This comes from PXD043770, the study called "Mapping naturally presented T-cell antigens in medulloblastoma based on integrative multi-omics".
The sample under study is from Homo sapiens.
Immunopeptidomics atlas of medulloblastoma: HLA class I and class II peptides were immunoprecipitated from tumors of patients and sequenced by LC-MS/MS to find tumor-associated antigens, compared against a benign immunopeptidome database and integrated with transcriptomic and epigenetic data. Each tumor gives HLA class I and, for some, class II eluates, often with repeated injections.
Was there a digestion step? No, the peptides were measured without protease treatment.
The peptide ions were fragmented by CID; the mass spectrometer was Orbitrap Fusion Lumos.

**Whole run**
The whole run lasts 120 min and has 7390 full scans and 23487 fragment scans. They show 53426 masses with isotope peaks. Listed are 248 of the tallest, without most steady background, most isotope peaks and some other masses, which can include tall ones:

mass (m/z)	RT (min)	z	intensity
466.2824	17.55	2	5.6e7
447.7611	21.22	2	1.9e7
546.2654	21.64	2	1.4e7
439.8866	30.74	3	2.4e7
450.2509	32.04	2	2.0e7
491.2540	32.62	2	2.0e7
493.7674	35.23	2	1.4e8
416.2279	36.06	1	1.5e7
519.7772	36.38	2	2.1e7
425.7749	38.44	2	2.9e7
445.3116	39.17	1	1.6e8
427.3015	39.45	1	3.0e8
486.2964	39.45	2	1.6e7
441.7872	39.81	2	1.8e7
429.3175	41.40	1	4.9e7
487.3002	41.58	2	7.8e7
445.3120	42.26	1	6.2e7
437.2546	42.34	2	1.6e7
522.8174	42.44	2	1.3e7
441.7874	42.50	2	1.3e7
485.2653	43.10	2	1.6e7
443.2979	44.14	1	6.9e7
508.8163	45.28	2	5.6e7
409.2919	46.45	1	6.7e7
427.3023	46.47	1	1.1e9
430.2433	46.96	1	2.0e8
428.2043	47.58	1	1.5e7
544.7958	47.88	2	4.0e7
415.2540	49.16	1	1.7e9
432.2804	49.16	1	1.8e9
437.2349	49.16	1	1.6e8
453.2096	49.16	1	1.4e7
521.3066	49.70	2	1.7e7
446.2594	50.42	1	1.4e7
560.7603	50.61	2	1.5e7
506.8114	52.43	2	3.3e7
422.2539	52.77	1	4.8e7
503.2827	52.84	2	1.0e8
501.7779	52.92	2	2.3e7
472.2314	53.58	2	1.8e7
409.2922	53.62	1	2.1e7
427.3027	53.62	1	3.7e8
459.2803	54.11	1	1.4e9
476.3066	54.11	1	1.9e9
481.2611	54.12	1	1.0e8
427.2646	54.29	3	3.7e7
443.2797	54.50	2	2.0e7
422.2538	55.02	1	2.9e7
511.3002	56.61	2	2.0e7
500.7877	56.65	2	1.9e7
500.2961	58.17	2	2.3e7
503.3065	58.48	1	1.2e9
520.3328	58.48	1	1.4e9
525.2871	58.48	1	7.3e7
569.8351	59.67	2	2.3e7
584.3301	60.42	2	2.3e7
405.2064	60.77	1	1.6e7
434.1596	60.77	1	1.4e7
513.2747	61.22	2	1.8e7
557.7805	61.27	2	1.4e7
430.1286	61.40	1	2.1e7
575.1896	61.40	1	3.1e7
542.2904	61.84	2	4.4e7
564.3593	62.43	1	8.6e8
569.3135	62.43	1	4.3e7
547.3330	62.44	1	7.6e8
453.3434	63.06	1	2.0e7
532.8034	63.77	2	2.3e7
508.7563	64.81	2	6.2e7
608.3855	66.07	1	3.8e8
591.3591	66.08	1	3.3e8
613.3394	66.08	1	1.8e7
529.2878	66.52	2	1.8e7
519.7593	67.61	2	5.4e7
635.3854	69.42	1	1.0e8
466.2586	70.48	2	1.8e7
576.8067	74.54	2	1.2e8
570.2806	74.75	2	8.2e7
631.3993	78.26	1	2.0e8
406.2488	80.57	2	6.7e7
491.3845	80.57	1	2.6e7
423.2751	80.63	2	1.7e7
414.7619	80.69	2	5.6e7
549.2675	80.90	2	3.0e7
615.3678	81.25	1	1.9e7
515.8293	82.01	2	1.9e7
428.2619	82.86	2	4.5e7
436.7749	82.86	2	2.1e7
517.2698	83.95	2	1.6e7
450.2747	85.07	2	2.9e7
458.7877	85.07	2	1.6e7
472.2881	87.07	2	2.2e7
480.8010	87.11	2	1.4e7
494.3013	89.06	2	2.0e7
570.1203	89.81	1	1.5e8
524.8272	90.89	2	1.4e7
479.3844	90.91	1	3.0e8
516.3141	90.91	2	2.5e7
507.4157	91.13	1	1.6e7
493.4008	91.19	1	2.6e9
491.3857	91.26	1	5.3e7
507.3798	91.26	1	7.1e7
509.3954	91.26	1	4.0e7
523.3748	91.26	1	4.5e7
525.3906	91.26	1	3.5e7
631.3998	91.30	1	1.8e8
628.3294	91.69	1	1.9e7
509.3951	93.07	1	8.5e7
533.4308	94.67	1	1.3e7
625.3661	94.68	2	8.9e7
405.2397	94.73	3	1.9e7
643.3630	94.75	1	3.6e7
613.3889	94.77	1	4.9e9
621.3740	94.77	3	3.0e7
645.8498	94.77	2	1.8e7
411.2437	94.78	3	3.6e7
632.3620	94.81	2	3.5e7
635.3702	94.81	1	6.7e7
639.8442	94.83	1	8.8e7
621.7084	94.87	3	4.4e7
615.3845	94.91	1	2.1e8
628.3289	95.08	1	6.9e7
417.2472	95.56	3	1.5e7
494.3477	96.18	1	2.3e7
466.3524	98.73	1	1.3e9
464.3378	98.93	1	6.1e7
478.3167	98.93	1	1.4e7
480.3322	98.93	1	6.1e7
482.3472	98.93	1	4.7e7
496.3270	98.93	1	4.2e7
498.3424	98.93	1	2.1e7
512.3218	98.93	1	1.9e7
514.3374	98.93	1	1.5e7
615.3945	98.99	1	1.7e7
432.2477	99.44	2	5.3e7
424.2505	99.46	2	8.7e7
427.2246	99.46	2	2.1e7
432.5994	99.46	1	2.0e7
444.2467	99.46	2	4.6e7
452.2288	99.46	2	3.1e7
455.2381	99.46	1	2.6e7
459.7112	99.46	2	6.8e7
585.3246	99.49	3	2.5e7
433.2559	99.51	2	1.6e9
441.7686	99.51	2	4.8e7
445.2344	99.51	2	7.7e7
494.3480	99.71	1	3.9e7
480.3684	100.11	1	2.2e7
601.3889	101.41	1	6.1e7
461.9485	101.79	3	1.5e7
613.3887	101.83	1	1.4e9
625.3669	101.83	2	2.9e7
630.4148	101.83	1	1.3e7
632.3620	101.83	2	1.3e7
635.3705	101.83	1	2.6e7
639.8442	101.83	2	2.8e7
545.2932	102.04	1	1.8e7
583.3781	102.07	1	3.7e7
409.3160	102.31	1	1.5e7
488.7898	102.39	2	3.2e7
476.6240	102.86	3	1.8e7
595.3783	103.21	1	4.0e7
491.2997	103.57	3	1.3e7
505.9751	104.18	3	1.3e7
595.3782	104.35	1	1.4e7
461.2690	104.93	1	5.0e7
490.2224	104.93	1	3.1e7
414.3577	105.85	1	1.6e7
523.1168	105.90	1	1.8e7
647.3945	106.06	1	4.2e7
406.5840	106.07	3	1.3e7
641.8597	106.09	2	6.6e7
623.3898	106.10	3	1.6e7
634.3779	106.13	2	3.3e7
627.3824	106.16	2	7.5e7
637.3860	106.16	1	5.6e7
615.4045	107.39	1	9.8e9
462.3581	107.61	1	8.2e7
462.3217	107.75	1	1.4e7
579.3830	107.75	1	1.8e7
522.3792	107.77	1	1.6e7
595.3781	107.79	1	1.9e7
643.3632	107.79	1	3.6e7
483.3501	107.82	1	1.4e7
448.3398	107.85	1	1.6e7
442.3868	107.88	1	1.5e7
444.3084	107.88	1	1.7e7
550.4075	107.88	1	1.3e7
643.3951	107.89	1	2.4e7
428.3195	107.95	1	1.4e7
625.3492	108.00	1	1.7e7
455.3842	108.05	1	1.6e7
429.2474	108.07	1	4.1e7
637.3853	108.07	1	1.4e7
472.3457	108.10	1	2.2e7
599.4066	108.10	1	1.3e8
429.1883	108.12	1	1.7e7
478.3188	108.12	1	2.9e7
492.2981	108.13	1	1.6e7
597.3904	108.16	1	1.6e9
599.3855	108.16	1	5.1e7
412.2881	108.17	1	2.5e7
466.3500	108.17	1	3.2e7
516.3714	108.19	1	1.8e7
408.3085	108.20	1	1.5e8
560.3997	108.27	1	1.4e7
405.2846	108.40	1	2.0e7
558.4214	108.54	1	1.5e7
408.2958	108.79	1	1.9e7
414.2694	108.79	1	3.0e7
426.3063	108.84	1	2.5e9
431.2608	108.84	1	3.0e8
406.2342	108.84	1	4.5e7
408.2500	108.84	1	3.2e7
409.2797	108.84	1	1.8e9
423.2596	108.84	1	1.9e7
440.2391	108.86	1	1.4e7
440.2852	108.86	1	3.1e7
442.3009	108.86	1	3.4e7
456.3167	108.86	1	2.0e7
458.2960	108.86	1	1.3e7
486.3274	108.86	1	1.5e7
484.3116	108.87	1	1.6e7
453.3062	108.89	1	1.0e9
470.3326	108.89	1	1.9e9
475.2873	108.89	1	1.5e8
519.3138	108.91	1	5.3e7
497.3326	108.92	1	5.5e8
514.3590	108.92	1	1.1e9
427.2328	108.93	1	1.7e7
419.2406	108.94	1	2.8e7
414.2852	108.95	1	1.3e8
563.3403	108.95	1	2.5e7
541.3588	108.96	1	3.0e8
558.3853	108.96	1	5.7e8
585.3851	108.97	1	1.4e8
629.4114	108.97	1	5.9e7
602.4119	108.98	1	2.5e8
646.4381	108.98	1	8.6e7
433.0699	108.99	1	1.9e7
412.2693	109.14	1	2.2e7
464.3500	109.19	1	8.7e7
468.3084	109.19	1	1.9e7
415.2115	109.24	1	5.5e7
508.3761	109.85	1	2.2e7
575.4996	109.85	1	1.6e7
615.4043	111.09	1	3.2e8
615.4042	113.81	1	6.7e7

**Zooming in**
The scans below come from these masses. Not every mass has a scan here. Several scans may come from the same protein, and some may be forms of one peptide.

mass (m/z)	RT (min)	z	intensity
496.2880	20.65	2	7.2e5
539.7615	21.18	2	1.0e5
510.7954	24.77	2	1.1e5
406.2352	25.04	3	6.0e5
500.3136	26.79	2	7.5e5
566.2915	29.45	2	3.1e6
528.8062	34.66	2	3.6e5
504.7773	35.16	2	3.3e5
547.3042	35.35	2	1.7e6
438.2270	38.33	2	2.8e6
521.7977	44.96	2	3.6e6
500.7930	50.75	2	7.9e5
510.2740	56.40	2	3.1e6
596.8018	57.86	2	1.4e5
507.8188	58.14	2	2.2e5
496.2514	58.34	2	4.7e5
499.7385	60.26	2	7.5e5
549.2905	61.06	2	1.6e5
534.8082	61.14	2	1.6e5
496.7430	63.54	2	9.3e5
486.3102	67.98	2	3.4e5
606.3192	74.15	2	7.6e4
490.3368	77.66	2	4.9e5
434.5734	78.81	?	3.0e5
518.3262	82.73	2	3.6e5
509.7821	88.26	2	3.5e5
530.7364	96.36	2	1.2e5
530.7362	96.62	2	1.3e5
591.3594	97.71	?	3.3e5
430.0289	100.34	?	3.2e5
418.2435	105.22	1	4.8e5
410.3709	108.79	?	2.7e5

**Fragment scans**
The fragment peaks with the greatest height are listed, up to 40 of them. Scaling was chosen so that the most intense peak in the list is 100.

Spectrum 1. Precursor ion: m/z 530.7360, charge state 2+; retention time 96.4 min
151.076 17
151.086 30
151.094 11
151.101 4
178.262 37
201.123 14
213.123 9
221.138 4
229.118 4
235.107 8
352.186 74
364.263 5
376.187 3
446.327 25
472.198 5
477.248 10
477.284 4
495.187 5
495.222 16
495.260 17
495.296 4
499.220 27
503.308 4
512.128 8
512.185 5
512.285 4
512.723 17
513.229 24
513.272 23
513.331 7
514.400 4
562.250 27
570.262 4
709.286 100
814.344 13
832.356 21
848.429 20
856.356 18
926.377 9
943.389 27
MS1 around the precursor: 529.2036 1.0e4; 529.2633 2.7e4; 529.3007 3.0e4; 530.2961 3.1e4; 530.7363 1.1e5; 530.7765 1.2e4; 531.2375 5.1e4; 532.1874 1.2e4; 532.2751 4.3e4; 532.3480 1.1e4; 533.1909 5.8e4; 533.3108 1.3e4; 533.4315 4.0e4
Fragment matches: 201.123 = a2 | 229.118 = b2 | 235.107 = internal FS | 352.186 = y3 | 376.187 = b3 | 499.220 = y4 | 562.250 = b5 | 570.262 = y5 | 709.286 = b6 | 814.344 = y7-H2O | 832.356 = y7 | 856.356 = b7 | 943.389 = b8
Top hit: DIFDAM[Oxidation]FSV [secure, 99%]
Source protein: cAMP-dependent protein kinase type I-alpha regulatory subunit (PRKAR1A, P10644)

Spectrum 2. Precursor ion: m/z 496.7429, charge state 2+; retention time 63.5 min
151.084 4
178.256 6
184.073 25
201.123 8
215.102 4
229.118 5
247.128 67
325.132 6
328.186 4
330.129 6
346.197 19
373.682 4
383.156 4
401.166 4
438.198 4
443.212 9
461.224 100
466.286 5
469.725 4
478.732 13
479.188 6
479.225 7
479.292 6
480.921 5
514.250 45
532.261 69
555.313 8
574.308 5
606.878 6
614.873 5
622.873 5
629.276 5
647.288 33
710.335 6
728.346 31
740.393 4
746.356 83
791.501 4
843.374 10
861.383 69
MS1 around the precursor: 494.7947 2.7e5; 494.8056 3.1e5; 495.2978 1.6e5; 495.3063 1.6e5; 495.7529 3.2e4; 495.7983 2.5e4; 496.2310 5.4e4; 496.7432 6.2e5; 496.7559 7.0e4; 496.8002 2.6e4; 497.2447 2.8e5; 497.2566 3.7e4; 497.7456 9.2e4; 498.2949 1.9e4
Fragment matches: 201.123 = internal SI | 215.102 = internal DV | 229.118 = y2-H2O | 247.128 = y2 | 328.186 = y3-H2O | 330.129 = internal DVD | 346.197 = y3 | 401.166 = b4-H2O | 443.212 = y4-H2O | 461.224 = y4 | 514.250 = b5-H2O | 532.261 = b5 | 574.308 = y5 | 629.276 = b6-H2O | 647.288 = b6 | 728.346 = b7-H2O | 746.356 = b7 | 843.374 = b8-H2O | 861.383 = b8
Top hit: ETTSIDVDL [secure, 99%]
Source protein: Probable E3 ubiquitin-protein ligase HERC6 (HERC6, Q8IVU3)

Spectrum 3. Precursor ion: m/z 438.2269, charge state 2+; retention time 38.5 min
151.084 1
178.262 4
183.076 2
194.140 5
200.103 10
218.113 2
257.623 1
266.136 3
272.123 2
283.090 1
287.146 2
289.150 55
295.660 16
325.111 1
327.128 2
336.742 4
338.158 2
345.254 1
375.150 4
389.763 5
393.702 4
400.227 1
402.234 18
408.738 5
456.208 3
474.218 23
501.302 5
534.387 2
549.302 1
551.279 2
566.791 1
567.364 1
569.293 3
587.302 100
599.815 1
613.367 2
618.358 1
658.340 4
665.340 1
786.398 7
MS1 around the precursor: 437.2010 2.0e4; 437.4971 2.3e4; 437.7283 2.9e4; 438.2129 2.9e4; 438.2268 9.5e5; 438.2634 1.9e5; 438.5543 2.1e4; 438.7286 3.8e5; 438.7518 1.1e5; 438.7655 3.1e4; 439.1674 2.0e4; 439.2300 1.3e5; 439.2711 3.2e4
Fragment matches: 200.103 = y2-H2O | 218.113 = y2 | 272.123 = y3-NH3 | 289.150 = y3 | 375.150 = b4 | 402.234 = y4 | 456.208 = b5-H2O | 474.218 = b5 | 501.302 = y5 | 569.293 = b6-H2O | 587.302 = b6 | 658.340 = b7 | 786.398 = b8
Top hit: SSAEVIAQA [secure, 99%]
Source protein: Dihydropyrimidinase-related protein 2 (DPYSL2, Q16555)

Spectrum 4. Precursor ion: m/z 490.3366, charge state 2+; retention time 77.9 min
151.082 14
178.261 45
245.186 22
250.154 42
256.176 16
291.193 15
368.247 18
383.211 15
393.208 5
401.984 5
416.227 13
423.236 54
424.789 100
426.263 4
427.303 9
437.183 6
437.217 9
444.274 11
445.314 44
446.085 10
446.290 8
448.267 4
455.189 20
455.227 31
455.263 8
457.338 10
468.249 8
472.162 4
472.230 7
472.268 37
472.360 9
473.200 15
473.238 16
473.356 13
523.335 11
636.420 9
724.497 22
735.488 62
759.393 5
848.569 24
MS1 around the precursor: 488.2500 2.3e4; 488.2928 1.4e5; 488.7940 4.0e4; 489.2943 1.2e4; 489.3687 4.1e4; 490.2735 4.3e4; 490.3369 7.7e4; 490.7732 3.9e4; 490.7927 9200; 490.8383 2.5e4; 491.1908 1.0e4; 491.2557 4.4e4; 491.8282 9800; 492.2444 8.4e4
Fragment matches: 245.186 = y2 | 256.176 = b2 | 368.247 = b7^2 | 424.789 = b8^2 | 457.338 = y4 | 523.335 = b5 | 636.420 = b6 | 724.497 = y7 | 735.488 = b7 | 848.569 = b8
Top hit: VRPGILVLI [secure, 99%]
Source protein: Ubiquitin-related modifier 1 (URM1, Q9BTM9)

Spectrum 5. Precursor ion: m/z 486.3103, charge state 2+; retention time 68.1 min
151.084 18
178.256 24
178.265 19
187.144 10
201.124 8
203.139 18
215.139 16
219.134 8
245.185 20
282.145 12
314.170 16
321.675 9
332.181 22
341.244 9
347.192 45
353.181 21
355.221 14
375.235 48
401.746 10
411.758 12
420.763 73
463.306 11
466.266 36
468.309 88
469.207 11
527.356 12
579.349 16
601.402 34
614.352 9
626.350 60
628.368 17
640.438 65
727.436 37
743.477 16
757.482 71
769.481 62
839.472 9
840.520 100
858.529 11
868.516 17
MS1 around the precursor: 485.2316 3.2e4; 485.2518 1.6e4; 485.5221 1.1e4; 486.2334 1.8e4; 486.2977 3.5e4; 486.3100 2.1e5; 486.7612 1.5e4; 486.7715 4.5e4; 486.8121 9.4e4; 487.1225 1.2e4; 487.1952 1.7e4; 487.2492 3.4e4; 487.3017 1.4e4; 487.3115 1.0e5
Fragment matches: 187.144 = a2 | 203.139 = y2 | 215.139 = b2 | 314.170 = y3-H2O | 332.181 = y3 | 411.758 = b8-H2O^2 | 420.763 = b8^2 | 527.356 = b5 | 640.438 = b6 | 757.482 = y7 | 769.481 = b7 | 840.520 = b8 | 858.529 = y8
Top hit: LTAKILEAL [secure, 99%]
Source protein: Phosphatidylinositol 3,4,5-trisphosphate-dependent Rac exchanger 2 protein (PREX2, Q70Z35)

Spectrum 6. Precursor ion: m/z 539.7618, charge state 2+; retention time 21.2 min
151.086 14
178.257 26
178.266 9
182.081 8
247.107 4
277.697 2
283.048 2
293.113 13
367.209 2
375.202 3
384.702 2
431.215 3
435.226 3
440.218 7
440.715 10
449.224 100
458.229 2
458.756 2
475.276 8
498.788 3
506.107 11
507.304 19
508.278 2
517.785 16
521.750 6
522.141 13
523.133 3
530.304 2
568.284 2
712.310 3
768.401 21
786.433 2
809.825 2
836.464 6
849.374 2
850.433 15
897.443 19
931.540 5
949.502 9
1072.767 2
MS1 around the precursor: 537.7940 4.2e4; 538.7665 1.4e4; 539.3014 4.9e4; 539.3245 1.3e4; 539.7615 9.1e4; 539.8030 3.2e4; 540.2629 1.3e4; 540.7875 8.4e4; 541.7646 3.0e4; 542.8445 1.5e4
Fragment matches: 182.081 = y1 | 293.113 = y2-H2O | 367.209 = b3 | 384.702 = b7^2 | 440.218 = b8-H2O^2 | 440.715 = b8-NH3^2 | 449.224 = b8^2 | 568.284 = b5 | 712.310 = y6 | 768.401 = b7 | 849.374 = y7 | 897.443 = b8
Top hit: KTHNSSLEY [secure, 99%]
Source protein: Dihydropyrimidinase-related protein 2 (DPYSL2, Q16555)

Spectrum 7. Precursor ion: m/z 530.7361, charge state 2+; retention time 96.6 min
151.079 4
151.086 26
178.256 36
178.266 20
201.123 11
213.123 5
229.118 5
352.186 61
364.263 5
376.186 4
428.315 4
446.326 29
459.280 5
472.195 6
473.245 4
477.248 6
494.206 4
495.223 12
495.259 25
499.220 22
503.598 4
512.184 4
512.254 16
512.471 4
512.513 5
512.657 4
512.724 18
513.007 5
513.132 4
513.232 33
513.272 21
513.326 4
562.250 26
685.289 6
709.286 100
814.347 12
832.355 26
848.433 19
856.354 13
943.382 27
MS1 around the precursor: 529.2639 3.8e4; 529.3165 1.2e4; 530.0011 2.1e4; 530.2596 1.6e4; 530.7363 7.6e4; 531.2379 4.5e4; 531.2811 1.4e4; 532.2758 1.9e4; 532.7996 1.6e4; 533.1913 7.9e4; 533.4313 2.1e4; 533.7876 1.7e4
Same precursor as scan 1 and at about the same time. Recurring here: that scan's b3, b5, b6, b7, b8, y3, y4 and y7.
Fragment matches: 201.123 = a2 | 229.118 = b2 | 352.186 = y3 | 376.186 = b3 | 499.220 = y4 | 562.250 = b5 | 685.289 = y6 | 709.286 = b6 | 814.347 = y7-H2O | 832.355 = y7 | 856.354 = b7 | 943.382 = b8
Top hit: DIFDAM[Oxidation]FSV [secure, 99%]
Source protein: cAMP-dependent protein kinase type I-alpha regulatory subunit (PRKAR1A, P10644)

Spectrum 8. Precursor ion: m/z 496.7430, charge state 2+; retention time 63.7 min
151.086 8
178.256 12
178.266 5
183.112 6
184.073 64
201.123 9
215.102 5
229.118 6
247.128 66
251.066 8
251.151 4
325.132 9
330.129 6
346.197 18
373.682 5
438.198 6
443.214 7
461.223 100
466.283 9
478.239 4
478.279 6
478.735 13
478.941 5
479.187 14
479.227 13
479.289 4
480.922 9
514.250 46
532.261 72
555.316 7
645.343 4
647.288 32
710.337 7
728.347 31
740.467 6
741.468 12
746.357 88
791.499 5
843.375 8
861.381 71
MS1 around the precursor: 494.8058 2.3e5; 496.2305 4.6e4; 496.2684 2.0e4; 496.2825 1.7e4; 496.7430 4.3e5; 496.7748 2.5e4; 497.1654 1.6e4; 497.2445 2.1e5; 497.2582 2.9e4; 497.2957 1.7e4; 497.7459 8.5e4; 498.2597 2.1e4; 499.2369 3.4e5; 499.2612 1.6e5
Same precursor as scan 2 and at about the same time. The peaks in common include that scan's b5, b6, b7, b8, y2, y3 and y4.
Fragment matches: 183.112 = internal SI-H2O | 201.123 = internal SI | 215.102 = internal DV | 229.118 = y2-H2O | 247.128 = y2 | 330.129 = internal DVD | 346.197 = y3 | 443.214 = y4-H2O | 461.223 = y4 | 514.250 = b5-H2O | 532.261 = b5 | 647.288 = b6 | 728.347 = b7-H2O | 746.357 = b7 | 843.375 = b8-H2O | 861.381 = b8
Top hit: ETTSIDVDL [secure, 99%]
Source protein: Probable E3 ubiquitin-protein ligase HERC6 (HERC6, Q8IVU3)

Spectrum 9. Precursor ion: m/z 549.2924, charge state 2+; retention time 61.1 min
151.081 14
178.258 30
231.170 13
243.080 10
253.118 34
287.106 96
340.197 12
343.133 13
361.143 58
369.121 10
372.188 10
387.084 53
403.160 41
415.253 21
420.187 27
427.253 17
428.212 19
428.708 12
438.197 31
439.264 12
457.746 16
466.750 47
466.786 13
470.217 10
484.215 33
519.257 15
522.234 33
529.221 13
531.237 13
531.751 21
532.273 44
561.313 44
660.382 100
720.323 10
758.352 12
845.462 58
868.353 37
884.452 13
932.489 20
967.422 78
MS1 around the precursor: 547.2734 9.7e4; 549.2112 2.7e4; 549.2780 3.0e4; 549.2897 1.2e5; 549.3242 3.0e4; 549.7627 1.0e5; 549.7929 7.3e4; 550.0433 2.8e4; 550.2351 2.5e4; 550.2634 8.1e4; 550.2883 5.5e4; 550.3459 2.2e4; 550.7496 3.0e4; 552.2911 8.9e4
Fragment matches: 253.118 = y2 | 372.188 = internal VGQS | 420.187 = y4-H2O | 438.197 = y4 | 457.746 = b9-H2O^2 | 466.750 = b9^2 | 519.257 = y5-H2O | 561.313 = b5 | 660.382 = b6 | 845.462 = b8 | 932.489 = b9
Top hit: RSFGLVGQSF [probable, 90%]
Source protein: Gamma-tubulin complex component 3 (TUBGCP3, Q96CW5)

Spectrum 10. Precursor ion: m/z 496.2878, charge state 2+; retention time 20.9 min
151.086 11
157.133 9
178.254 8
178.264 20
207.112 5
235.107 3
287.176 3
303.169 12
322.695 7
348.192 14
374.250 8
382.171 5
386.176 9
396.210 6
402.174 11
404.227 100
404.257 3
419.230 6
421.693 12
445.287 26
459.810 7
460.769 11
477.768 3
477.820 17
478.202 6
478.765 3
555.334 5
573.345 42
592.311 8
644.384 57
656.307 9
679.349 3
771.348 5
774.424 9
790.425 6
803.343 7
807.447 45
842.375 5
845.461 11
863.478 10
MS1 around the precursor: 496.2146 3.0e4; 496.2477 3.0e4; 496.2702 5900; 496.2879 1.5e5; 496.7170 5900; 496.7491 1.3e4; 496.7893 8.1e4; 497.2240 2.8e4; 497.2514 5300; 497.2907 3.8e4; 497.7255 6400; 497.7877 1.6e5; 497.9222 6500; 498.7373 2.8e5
Fragment matches: 157.133 = a2 | 207.112 = internal YA-CO | 235.107 = internal YA | 287.176 = y5^2 | 322.695 = y6^2 | 348.192 = b3 | 374.250 = y3 | 404.227 = y7^2 | 419.230 = b4 | 445.287 = y4 | 460.769 = y8^2 | 573.345 = y5 | 644.384 = y6 | 774.424 = b7 | 790.425 = y7-NH3 | 807.447 = y7 | 845.461 = b8
Top hit: ALYAQARAK [secure, 99%]
Source protein: Inter-alpha-trypsin inhibitor heavy chain H2 (ITIH2, P19823)

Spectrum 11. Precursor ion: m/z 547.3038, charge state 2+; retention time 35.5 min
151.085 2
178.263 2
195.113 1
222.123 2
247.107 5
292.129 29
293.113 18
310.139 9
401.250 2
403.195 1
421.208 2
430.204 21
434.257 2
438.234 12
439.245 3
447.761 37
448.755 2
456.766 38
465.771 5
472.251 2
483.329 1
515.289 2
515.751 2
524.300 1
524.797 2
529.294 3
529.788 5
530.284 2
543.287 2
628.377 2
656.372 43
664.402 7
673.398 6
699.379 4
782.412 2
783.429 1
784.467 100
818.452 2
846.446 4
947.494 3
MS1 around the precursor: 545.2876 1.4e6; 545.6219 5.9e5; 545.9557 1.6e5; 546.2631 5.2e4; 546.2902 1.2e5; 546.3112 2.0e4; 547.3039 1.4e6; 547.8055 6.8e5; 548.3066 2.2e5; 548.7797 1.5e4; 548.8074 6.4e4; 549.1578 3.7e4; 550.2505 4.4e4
Fragment matches: 292.129 = y2-H2O | 293.113 = y2-NH3 | 310.139 = y2 | 421.208 = y3-NH3 | 430.204 = b4 | 438.234 = y3 | 447.761 = b8-H2O^2 | 456.766 = b8^2 | 483.329 = internal LIKQ | 515.289 = a5 | 543.287 = b5 | 628.377 = a6 | 656.372 = b6 | 664.402 = y5 | 784.467 = b7
Top hit: SRADLIKQY [secure, 99%]
Source protein: Inactive hydroxysteroid dehydrogenase-like protein 1 (HSDL1, Q3SXM5)

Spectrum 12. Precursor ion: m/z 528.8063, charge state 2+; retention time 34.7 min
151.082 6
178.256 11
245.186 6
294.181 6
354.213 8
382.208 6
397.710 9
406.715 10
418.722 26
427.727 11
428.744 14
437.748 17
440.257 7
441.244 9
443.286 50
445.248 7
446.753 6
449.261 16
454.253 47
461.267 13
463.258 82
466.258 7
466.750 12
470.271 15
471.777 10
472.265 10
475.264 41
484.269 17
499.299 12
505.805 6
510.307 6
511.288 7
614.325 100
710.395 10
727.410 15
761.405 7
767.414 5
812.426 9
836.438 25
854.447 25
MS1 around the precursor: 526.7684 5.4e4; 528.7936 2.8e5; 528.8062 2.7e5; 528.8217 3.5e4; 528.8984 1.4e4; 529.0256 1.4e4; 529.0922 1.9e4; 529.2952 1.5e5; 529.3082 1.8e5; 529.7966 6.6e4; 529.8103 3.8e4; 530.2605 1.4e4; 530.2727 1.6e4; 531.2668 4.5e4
Fragment matches: 245.186 = y2 | 397.710 = b7-H2O^2 | 406.715 = b7^2 | 443.286 = y4 | 454.253 = b8-H2O^2 | 463.258 = b8^2 | 470.271 = y8-H2O^2 | 499.299 = b4 | 614.325 = b5 | 812.426 = b7
Top hit: VRKDDPTLL [secure, 98%]
Source protein: Protein-L-isoaspartate(D-aspartate) O-methyltransferase (PCMT1, P22061)

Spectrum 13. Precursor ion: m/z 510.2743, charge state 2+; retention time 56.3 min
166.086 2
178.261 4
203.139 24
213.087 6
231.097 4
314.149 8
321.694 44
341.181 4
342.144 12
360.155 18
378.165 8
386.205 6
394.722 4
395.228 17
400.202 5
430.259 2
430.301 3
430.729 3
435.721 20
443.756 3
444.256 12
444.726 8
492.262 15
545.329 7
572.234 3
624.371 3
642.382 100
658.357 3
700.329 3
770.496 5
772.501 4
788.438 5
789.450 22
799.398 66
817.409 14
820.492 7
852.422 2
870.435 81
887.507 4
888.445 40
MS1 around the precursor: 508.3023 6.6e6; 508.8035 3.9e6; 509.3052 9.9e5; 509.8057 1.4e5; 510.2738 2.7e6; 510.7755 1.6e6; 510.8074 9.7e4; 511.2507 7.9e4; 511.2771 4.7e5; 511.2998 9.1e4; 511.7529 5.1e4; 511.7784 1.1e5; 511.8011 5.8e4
Fragment matches: 203.139 = y2 | 213.087 = b2-H2O | 231.097 = b2 | 321.694 = y6^2 | 341.181 = internal PDK | 360.155 = b3-H2O | 378.165 = b3 | 395.228 = y7^2 | 400.202 = b7-H2O^2 | 430.301 = y4 | 435.721 = b8-H2O^2 | 444.726 = b8^2 | 545.329 = y5 | 572.234 = b5-H2O | 624.371 = y6-H2O | 642.382 = y6 | 700.329 = b6-H2O | 789.450 = y7 | 799.398 = b7-H2O | 817.409 = b7 | 870.435 = b8-H2O | 888.445 = b8
Top hit: ETFPDKVAI [secure, 99%]
Source protein: Glycogen phosphorylase, brain form (PYGB, P11216)

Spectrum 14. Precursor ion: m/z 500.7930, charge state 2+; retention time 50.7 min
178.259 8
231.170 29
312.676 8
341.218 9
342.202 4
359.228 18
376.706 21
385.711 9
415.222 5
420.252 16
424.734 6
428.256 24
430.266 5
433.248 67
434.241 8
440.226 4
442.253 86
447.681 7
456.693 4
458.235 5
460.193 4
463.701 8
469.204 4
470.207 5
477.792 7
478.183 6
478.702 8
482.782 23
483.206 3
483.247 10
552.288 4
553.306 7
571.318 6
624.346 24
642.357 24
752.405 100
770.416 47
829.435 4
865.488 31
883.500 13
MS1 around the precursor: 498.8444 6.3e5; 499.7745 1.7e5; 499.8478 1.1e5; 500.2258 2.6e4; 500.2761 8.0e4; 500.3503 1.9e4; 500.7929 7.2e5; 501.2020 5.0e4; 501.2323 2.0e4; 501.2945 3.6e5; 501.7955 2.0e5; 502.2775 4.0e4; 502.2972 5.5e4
Fragment matches: 231.170 = y2 | 312.676 = b6-H2O^2 | 341.218 = y3-H2O | 342.202 = y3-NH3 | 359.228 = y3 | 376.706 = b7-H2O^2 | 385.711 = b7^2 | 430.266 = y4 | 433.248 = b8-H2O^2 | 440.226 = b4-H2O | 442.253 = b8^2 | 458.235 = b4 | 553.306 = b5-H2O | 571.318 = b5 | 624.346 = b6-H2O | 642.357 = b6 | 752.405 = b7-H2O | 770.416 = b7 | 865.488 = b8-H2O | 883.500 = b8
Top hit: ETARIAQLV [secure, 99%]
Source protein: Tudor domain-containing protein 7 (TDRD7, Q8NHU6)

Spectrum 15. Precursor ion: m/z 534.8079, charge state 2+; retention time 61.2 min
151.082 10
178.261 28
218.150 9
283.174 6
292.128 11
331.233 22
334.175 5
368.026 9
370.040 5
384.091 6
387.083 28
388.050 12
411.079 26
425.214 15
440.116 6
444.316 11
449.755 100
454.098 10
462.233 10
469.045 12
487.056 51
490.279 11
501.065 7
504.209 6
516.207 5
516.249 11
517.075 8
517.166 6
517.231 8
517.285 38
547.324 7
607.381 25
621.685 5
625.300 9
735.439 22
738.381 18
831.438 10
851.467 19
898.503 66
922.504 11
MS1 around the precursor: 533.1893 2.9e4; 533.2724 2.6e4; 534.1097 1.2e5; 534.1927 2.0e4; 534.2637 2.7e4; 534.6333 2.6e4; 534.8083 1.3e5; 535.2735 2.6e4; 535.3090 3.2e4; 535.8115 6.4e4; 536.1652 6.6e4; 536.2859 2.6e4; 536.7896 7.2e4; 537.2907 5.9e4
Fragment matches: 218.150 = y2 | 292.128 = internal YQ | 331.233 = y3 | 334.175 = b3 | 444.316 = y4 | 449.755 = y7^2 | 462.233 = b4 | 607.381 = y5 | 625.300 = b5 | 735.439 = y6 | 738.381 = b6 | 851.467 = b7 | 898.503 = y7 | 922.504 = b8
Top hit: GIYQYIIAK [secure, 99%]
Source protein: Forkhead box protein L2 (FOXL2, P58012)

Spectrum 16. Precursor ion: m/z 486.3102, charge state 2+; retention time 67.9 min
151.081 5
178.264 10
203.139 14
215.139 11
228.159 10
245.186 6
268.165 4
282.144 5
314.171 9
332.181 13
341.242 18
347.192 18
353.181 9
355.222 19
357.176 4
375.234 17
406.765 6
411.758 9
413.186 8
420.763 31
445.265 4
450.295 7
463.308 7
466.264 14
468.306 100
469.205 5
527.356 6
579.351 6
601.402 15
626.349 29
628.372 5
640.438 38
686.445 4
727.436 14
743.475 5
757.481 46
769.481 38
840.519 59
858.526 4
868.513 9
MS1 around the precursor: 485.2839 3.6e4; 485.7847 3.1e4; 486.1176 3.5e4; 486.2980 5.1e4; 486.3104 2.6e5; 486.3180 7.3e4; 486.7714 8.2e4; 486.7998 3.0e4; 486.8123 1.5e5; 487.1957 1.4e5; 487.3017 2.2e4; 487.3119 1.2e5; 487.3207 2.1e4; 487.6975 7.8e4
Same precursor as scan 5 and at about the same time. The peaks in common include that scan's b6, b7, b8, b8^2, y2, y3, y7 and y8.
Fragment matches: 203.139 = y2 | 215.139 = b2 | 268.165 = b3-H2O | 314.171 = y3-H2O | 332.181 = y3 | 411.758 = b8-H2O^2 | 420.763 = b8^2 | 445.265 = y4 | 527.356 = b5 | 640.438 = b6 | 686.445 = y6 | 757.481 = y7 | 769.481 = b7 | 840.519 = b8 | 858.526 = y8
Top hit: LTAKILEAL [secure, 99%]
Source protein: Phosphatidylinositol 3,4,5-trisphosphate-dependent Rac exchanger 2 protein (PREX2, Q70Z35)

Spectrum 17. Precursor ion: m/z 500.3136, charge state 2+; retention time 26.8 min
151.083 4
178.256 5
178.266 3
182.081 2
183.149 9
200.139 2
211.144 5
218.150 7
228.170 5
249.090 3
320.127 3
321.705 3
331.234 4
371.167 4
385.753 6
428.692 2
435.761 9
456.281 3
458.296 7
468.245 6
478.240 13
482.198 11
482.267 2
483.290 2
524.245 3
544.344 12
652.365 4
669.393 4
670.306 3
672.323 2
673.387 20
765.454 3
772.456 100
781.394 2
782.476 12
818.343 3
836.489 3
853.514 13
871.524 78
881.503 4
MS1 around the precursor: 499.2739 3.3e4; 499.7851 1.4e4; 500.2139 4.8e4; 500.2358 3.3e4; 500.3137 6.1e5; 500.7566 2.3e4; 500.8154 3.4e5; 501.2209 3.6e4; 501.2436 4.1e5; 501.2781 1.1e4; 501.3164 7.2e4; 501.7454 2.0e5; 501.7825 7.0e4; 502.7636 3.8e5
Fragment matches: 200.139 = y2-H2O | 211.144 = b2-NH3 | 218.150 = y2 | 228.170 = b2 | 331.234 = y3 | 456.281 = b4 | 544.344 = y5 | 652.365 = b6-NH3 | 669.393 = b6 | 673.387 = y6 | 765.454 = b7-NH3 | 772.456 = y7 | 782.476 = b7 | 836.489 = b8-NH3 | 853.514 = b8 | 871.524 = y8
Top hit: KVVENVIAK [secure, 99%]
Source protein: Phosphatidylinositol 3,4,5-trisphosphate-dependent Rac exchanger 2 protein (PREX2, Q70Z35)

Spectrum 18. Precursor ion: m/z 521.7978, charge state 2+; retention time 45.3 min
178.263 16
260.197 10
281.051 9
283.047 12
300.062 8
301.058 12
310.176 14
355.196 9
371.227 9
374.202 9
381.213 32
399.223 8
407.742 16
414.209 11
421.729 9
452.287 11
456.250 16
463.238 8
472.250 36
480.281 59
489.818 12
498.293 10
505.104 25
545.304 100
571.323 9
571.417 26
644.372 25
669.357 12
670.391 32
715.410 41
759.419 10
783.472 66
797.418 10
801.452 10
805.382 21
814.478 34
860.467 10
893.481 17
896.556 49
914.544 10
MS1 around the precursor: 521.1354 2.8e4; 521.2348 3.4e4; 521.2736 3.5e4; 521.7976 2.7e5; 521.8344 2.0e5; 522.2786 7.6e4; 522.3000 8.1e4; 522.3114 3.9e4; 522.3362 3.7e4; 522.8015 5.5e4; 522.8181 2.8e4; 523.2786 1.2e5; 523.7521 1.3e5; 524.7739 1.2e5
Fragment matches: 310.176 = b3-H2O | 371.227 = a4 | 381.213 = b4-H2O | 399.223 = b4 | 407.742 = y7^2 | 414.209 = internal RQE | 456.250 = b8^2 | 480.281 = b5-H2O | 498.293 = b5 | 545.304 = y4 | 644.372 = y5 | 715.410 = y6 | 814.478 = y7 | 893.481 = b8-H2O
Top hit: EVVAVRQEL [favoured, 80%]; alternatively EVVAVGGAAAKA [outside chance, 15%]
Different peptides fit this precursor.
Source protein: D site-binding protein (DBP, Q10586), if the peptide is right

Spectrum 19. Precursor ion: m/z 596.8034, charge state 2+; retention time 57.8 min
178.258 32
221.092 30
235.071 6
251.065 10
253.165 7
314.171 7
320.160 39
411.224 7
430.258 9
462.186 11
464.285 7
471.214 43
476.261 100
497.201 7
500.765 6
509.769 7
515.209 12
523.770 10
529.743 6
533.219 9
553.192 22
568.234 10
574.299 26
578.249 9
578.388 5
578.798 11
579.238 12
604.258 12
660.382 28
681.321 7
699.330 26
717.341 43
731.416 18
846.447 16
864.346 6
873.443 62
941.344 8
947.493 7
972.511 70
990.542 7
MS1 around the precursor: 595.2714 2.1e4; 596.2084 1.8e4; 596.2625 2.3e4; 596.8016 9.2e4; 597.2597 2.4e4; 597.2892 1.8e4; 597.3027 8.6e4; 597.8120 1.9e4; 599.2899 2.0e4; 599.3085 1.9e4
Fragment matches: none
Top hit: no reliable match

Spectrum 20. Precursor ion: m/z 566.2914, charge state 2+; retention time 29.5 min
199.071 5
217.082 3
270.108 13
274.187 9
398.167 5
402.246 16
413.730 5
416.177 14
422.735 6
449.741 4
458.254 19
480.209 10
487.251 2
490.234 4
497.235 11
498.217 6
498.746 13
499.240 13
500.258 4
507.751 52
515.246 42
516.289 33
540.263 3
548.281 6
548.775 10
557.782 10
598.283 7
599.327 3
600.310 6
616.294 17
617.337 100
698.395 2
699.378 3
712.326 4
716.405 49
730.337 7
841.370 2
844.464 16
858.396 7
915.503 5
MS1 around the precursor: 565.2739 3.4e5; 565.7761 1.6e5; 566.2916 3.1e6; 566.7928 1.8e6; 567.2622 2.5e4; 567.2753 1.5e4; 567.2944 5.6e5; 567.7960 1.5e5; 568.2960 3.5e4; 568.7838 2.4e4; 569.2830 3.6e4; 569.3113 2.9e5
Fragment matches: 199.071 = b2-H2O | 217.082 = b2 | 270.108 = b3-H2O | 274.187 = y2 | 398.167 = b4-H2O | 402.246 = y3 | 413.730 = y7-H2O^2 | 416.177 = b4 | 422.735 = y7^2 | 449.741 = y8-NH3^2 | 458.254 = y8^2 | 487.251 = a5 | 497.235 = b5-H2O | 498.217 = b5-NH3 | 498.746 = b9-H2O^2 | 499.240 = b9-NH3^2 | 500.258 = internal TNQR | 507.751 = b9^2 | 515.246 = b5 | 516.289 = y4 | 557.782 = precursor-NH3^2 | 598.283 = b6-H2O | 599.327 = y5-H2O | 600.310 = y5-NH3 | 616.294 = b6 | 617.337 = y5 | 698.395 = y6-H2O | 699.378 = y6-NH3 | 712.326 = b7-H2O | 716.405 = y6 | 730.337 = b7 | 841.370 = b8-NH3 | 844.464 = y7 | 858.396 = b8 | 915.503 = y8
Top hit: DTAQVTNQRV [secure, 99%]
Source protein: Inter-alpha-trypsin inhibitor heavy chain H2 (ITIH2, P19823)

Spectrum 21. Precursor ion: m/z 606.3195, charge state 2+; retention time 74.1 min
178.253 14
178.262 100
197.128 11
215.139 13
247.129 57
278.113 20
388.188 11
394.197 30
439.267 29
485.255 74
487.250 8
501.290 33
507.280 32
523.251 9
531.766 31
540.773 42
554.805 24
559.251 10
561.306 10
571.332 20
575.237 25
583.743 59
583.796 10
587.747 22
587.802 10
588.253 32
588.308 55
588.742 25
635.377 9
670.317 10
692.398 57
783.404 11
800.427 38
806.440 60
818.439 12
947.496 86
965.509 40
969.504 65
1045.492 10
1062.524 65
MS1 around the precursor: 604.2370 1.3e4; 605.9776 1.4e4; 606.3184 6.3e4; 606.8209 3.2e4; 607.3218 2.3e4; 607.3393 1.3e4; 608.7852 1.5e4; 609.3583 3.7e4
Fragment matches: 215.139 = a2 | 247.129 = y2 | 278.113 = internal YN | 388.188 = b3-H2O | 394.197 = y3 | 485.255 = y8^2 | 507.280 = y4 | 531.766 = b9-H2O^2 | 540.773 = b9^2 | 559.251 = b5-H2O | 635.377 = y5 | 692.398 = y6 | 800.427 = b7-H2O | 806.440 = y7 | 818.439 = b7 | 947.496 = b8-H2O | 965.509 = b8 | 969.504 = y8 | 1062.524 = b9-H2O
Top hit: EIYNGKLFDL [secure, 99%]
Source protein: Kinesin-like protein KIF2C (KIF2C, Q99661)

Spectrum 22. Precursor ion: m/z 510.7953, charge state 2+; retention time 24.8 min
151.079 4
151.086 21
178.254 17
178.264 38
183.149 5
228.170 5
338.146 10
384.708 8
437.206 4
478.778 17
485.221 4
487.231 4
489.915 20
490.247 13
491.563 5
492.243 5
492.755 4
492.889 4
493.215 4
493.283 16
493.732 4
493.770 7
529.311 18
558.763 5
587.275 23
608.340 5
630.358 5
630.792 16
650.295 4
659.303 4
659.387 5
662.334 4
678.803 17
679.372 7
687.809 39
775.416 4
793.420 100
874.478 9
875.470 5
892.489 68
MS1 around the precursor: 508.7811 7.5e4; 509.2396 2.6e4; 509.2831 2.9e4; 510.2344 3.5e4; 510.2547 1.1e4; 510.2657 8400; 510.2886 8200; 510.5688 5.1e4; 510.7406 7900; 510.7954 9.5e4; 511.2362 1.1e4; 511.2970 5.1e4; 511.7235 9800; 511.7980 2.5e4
Fragment matches: 228.170 = b2 | 492.243 = y4-NH3 | 608.340 = y5 | 659.387 = b6 | 679.372 = y6 | 775.416 = y7-H2O | 793.420 = y7 | 874.478 = b8 | 875.470 = y8-NH3 | 892.489 = y8
Top hit: KVNAVFSQK [secure, 99%]
Source protein: MyoD family inhibitor domain-containing protein (MDFIC, Q9P1T7)

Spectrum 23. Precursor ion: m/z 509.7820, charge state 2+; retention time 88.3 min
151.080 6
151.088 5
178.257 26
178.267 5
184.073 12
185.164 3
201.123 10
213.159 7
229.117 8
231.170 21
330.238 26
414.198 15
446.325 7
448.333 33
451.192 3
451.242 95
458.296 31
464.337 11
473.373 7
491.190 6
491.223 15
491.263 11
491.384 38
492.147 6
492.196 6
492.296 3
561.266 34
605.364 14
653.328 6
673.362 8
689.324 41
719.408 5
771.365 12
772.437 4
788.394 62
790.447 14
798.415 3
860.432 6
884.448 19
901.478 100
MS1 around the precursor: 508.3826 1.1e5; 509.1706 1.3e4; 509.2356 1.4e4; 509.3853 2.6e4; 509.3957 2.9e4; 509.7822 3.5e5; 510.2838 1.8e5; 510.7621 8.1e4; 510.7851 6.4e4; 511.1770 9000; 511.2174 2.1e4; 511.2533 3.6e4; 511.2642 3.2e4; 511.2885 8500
Fragment matches: 201.123 = a2 | 213.159 = y2-H2O | 229.117 = b2 | 231.170 = y2 | 330.238 = y3 | 414.198 = b4 | 458.296 = y4 | 561.266 = b5 | 605.364 = y5 | 689.324 = b6 | 719.408 = y6 | 771.365 = b7-NH3 | 788.394 = b7 | 790.447 = y7 | 884.448 = b8-NH3 | 901.478 = b8
Top hit: DIANFQVLV [secure, 99%]
Source protein: Solute carrier family 15 member 3 (SLC15A3, Q8IY34)

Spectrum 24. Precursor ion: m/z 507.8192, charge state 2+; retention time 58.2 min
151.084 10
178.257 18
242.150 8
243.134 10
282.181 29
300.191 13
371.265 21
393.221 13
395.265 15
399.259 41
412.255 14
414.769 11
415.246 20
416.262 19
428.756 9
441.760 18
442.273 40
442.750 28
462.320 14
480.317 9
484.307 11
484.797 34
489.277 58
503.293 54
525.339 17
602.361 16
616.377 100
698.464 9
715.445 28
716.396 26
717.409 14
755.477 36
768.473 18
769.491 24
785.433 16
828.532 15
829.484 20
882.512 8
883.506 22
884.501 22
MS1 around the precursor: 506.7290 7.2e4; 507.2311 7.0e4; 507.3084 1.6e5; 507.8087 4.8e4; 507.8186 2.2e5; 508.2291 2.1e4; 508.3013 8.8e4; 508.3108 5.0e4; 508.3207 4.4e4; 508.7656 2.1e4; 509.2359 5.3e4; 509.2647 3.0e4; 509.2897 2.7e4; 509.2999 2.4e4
Fragment matches: 242.150 = y2-H2O | 243.134 = y2-NH3 | 282.181 = b3-H2O | 300.191 = b3 | 371.265 = a4 | 399.259 = b4 | 414.769 = y7^2 | 416.262 = y3 | 442.273 = b8^2 | 503.293 = y4 | 616.377 = y5 | 715.445 = y6 | 755.477 = b7 | 828.532 = y7
Top hit: VSLVISRQL [secure, 99%]
Source protein: COP9 signalosome complex subunit 4 (COPS4, Q9BT78)
Probable co-eluting peptide: IAINISRNL [z=2] - 412.255 = b4 | 489.277 = y4 | 525.339 = b5 | 602.361 = y5 | 768.473 = b7 | 829.484 = y7 | 882.512 = b8

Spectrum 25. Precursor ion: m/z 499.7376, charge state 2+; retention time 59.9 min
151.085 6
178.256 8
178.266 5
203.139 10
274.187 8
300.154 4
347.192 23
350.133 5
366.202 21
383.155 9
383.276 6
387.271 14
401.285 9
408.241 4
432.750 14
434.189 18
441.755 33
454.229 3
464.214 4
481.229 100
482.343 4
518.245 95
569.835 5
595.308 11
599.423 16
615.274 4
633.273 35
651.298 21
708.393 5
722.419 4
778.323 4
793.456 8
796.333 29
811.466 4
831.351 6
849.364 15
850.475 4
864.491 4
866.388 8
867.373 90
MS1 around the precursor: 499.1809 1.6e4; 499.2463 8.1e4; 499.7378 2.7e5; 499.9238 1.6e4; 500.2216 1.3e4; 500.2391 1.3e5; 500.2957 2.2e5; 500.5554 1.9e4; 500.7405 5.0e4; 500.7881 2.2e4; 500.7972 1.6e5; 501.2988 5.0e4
Fragment matches: 203.139 = y2 | 350.133 = internal DYA | 366.202 = y3 | 481.229 = y4 | 518.245 = b5 | 633.273 = b6 | 778.323 = b7-H2O | 796.333 = b7 | 849.364 = b8-H2O | 867.373 = b8
Top hit: TTSDIDYAL [secure, 99%]
Source protein: Transcription initiation factor TFIID subunit 6 (TAF6, P49848)

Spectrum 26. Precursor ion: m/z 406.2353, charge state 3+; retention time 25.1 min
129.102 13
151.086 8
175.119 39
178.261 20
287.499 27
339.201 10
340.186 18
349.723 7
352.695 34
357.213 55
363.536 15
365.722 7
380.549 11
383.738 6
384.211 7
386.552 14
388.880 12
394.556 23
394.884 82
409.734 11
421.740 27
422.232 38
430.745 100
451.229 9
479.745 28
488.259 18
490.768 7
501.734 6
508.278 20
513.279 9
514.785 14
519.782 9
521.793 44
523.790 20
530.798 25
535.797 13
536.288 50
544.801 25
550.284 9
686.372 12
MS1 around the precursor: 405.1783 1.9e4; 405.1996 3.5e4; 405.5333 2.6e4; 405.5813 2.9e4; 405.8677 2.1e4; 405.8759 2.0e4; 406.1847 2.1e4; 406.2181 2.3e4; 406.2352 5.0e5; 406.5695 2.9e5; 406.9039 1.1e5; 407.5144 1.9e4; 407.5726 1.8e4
Fragment matches: 175.119 = y1 | 287.499 = y6^3 | 339.201 = b3-H2O | 340.186 = b3-NH3 | 352.695 = y5^2 | 357.213 = b3 | 363.536 = y8^3 | 383.738 = b6^2 | 421.740 = y6-H2O^2 | 422.232 = y6-NH3^2 | 430.745 = y6^2 | 451.229 = y3 | 479.745 = y7-NH3^2 | 488.259 = y7^2 | 513.279 = b8-NH3^2 | 521.793 = b8^2 | 535.797 = y8-H2O^2 | 536.288 = y8-NH3^2 | 544.801 = y8^2 | 686.372 = y5-H2O
Top hit: KLDRPRFER [secure, 99%]
Source protein: cAMP-dependent protein kinase type I-alpha regulatory subunit (PRKAR1A, P10644) (or a close relative)

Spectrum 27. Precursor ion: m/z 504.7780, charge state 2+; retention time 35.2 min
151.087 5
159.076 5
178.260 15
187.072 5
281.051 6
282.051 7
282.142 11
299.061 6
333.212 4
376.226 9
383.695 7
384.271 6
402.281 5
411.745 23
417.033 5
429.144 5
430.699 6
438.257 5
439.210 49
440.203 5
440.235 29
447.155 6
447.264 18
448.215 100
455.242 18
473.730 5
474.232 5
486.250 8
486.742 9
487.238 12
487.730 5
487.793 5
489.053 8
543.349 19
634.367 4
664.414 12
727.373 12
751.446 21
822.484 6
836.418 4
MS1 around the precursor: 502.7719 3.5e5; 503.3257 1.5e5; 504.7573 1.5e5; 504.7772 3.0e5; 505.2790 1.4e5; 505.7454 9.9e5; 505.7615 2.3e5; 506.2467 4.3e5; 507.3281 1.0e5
Fragment matches: 159.076 = a2 | 187.072 = b2 | 376.226 = y6^2 | 384.271 = y3-H2O | 402.281 = y3 | 411.745 = y7^2 | 438.257 = y8-H2O^2 | 447.264 = y8^2 | 664.414 = y5 | 751.446 = y6 | 822.484 = y7
Top hit: DAASYVRKV [secure, 99%]
Source protein: cAMP-dependent protein kinase type I-alpha regulatory subunit (PRKAR1A, P10644)

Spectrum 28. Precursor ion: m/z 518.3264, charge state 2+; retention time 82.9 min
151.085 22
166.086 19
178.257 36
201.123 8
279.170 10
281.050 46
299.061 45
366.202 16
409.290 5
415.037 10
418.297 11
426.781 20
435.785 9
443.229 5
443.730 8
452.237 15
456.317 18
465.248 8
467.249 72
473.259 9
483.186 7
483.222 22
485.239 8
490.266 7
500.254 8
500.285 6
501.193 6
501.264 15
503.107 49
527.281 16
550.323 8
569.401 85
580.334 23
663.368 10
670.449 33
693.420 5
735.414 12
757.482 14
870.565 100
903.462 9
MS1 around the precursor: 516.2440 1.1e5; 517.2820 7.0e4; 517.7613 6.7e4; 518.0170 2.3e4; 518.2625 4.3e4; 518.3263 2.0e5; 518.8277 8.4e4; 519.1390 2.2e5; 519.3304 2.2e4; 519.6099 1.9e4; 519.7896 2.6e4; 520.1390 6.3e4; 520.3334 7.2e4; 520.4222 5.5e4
Fragment matches: 166.086 = y1 | 201.123 = internal SL | 279.170 = y2 | 366.202 = y3 | 426.781 = b8-H2O^2 | 435.785 = b8^2 | 456.317 = b4 | 467.249 = y4 | 569.401 = b5 | 580.334 = y5 | 670.449 = b6 | 693.420 = y6 | 757.482 = b7 | 870.565 = b8
Top hit: KTLLLTSLF [secure, 99%]
Source protein: NADH-ubiquinone oxidoreductase chain 1 (MT-ND1, P03886)

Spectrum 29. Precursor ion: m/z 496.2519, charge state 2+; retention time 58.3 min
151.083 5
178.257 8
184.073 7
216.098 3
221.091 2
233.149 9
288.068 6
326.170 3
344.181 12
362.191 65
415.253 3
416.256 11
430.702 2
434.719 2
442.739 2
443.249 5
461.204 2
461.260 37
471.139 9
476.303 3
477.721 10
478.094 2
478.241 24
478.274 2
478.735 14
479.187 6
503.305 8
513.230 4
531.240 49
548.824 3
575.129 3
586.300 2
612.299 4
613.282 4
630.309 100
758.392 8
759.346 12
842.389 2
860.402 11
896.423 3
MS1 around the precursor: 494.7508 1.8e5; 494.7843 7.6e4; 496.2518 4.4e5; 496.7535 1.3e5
Fragment matches: 216.098 = b2 | 233.149 = y2 | 344.181 = y3-H2O | 362.191 = y3 | 443.249 = y4-H2O | 461.260 = y4 | 513.230 = b5-H2O | 531.240 = b5 | 612.299 = b6-H2O | 613.282 = b6-NH3 | 630.309 = b6 | 758.392 = y7-H2O | 759.346 = b7 | 842.389 = b8-H2O | 860.402 = b8
Top hit: TNSDIVETL [probable, 95%]
Source protein: Myocyte-specific enhancer factor 2C (MEF2C, Q06413)

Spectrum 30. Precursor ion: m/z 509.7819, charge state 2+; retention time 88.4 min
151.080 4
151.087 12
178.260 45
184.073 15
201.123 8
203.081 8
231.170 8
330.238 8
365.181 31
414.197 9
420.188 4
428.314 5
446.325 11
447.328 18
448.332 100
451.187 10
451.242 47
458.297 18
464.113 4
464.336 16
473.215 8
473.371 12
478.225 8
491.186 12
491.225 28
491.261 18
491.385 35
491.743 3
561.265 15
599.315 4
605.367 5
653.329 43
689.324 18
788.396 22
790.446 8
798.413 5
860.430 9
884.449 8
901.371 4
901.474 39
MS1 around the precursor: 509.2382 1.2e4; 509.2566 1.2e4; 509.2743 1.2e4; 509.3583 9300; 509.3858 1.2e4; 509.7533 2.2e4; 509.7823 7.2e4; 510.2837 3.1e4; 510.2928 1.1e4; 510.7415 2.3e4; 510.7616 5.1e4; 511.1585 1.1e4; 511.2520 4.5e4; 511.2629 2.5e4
Same precursor as scan 23 and at about the same time. The peaks in common include scan 23's b6, b7, b8, y2, y3, y4, y5 and y7.
Fragment matches: 201.123 = a2 | 231.170 = y2 | 330.238 = y3 | 414.197 = b4 | 458.297 = y4 | 561.265 = b5 | 605.367 = y5 | 689.324 = b6 | 788.396 = b7 | 790.446 = y7 | 884.449 = b8-NH3 | 901.474 = b8
Top hit: DIANFQVLV [secure, 99%]
Source protein: Solute carrier family 15 member 3 (SLC15A3, Q8IY34)

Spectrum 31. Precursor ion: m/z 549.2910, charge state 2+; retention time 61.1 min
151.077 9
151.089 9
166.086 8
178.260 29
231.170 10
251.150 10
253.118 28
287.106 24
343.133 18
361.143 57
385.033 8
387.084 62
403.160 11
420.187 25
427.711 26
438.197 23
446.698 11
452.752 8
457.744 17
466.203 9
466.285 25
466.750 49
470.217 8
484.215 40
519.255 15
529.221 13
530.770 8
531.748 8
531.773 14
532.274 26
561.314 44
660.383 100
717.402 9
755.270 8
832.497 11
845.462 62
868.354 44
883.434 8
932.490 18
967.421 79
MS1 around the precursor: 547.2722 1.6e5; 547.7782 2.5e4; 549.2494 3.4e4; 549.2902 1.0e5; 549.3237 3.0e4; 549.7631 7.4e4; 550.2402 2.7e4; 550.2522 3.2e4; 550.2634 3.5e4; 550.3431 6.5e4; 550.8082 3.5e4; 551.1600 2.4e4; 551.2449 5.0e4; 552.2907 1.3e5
Same precursor as scan 9 and at about the same time. The peaks in common include scan 9's b5, b6, b8, b9, b9^2, y2 and y4.
Fragment matches: 166.086 = y1 | 253.118 = y2 | 420.187 = y4-H2O | 438.197 = y4 | 457.744 = b9-H2O^2 | 466.750 = b9^2 | 519.255 = y5-H2O | 561.314 = b5 | 660.383 = b6 | 717.402 = b7 | 845.462 = b8 | 932.490 = b9
Top hit: RSFGLVGQSF [secure, 99%]
Source protein: Gamma-tubulin complex component 3 (TUBGCP3, Q96CW5)

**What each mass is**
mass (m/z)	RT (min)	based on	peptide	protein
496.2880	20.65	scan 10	ALYAQARAK	ITIH2
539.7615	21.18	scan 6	KTHNSSLEY	DPYSL2
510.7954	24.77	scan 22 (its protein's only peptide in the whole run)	KVNAVFSQK	MDFIC (rests on one peptide)
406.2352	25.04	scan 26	KLDRPRFER	PRKAR1A (or a close relative)
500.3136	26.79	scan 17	KVVENVIAK	PREX2
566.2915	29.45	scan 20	DTAQVTNQRV	ITIH2
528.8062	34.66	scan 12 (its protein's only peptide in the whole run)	VRKDDPTLL	PCMT1 (rests on one peptide)
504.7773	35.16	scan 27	DAASYVRKV	PRKAR1A
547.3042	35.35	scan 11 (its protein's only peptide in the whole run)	SRADLIKQY	HSDL1 (rests on one peptide)
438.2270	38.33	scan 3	SSAEVIAQA	DPYSL2
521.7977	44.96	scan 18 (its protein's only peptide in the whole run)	EVVAVRQEL (uncertain)	DBP, if the peptide is right (rests on one peptide)
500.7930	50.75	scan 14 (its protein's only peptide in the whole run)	ETARIAQLV	TDRD7 (rests on one peptide)
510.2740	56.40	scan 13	ETFPDKVAI	PYGB
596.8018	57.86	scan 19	unknown	-
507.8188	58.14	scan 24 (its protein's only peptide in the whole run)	VSLVISRQL	COPS4 (rests on one peptide)
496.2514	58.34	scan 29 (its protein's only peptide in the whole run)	TNSDIVETL	MEF2C (rests on one peptide)
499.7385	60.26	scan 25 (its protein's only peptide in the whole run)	TTSDIDYAL	TAF6 (rests on one peptide)
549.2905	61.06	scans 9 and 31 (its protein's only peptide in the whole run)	RSFGLVGQSF	TUBGCP3 (rests on one peptide)
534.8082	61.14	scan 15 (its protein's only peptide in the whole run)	GIYQYIIAK	FOXL2 (rests on one peptide)
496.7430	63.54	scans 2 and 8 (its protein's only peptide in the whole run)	ETTSIDVDL	HERC6 (rests on one peptide)
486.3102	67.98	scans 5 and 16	LTAKILEAL	PREX2
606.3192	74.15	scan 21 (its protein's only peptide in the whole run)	EIYNGKLFDL	KIF2C (rests on one peptide)
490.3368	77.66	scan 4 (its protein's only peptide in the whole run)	VRPGILVLI	URM1 (rests on one peptide)
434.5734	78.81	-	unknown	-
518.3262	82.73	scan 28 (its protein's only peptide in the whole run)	KTLLLTSLF	MT-ND1 (rests on one peptide)
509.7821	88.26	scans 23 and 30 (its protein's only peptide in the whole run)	DIANFQVLV	SLC15A3 (rests on one peptide)
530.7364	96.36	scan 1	DIFDAM[Oxidation]FSV	PRKAR1A
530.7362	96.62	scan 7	DIFDAM[Oxidation]FSV	PRKAR1A
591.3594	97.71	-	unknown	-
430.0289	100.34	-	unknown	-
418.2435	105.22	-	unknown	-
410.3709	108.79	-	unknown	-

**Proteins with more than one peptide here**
- Scans 1, 7, 26 and 27: 3 peptides of cAMP-dependent protein kinase type I-alpha regulatory subunit (PRKAR1A, P10644). These scans cover residues 109-117, 148-156 and 349-357 of its 381 residues. 1 of the peptides could also come from a close relative.
- Scans 3 and 6: 2 peptides of Dihydropyrimidinase-related protein 2 (DPYSL2, Q16555). These scans cover residues 259-267 and 423-431 of its 572 residues.
- Scans 5, 16 and 17: 2 peptides of Phosphatidylinositol 3,4,5-trisphosphate-dependent Rac exchanger 2 protein (PREX2, Q70Z35). These scans cover residues 584-592 and 848-856 of its 1606 residues.
- Scans 10 and 20: 2 peptides of Inter-alpha-trypsin inhibitor heavy chain H2 (ITIH2, P19823). These scans cover residues 140-148 and 795-804 of its 946 residues.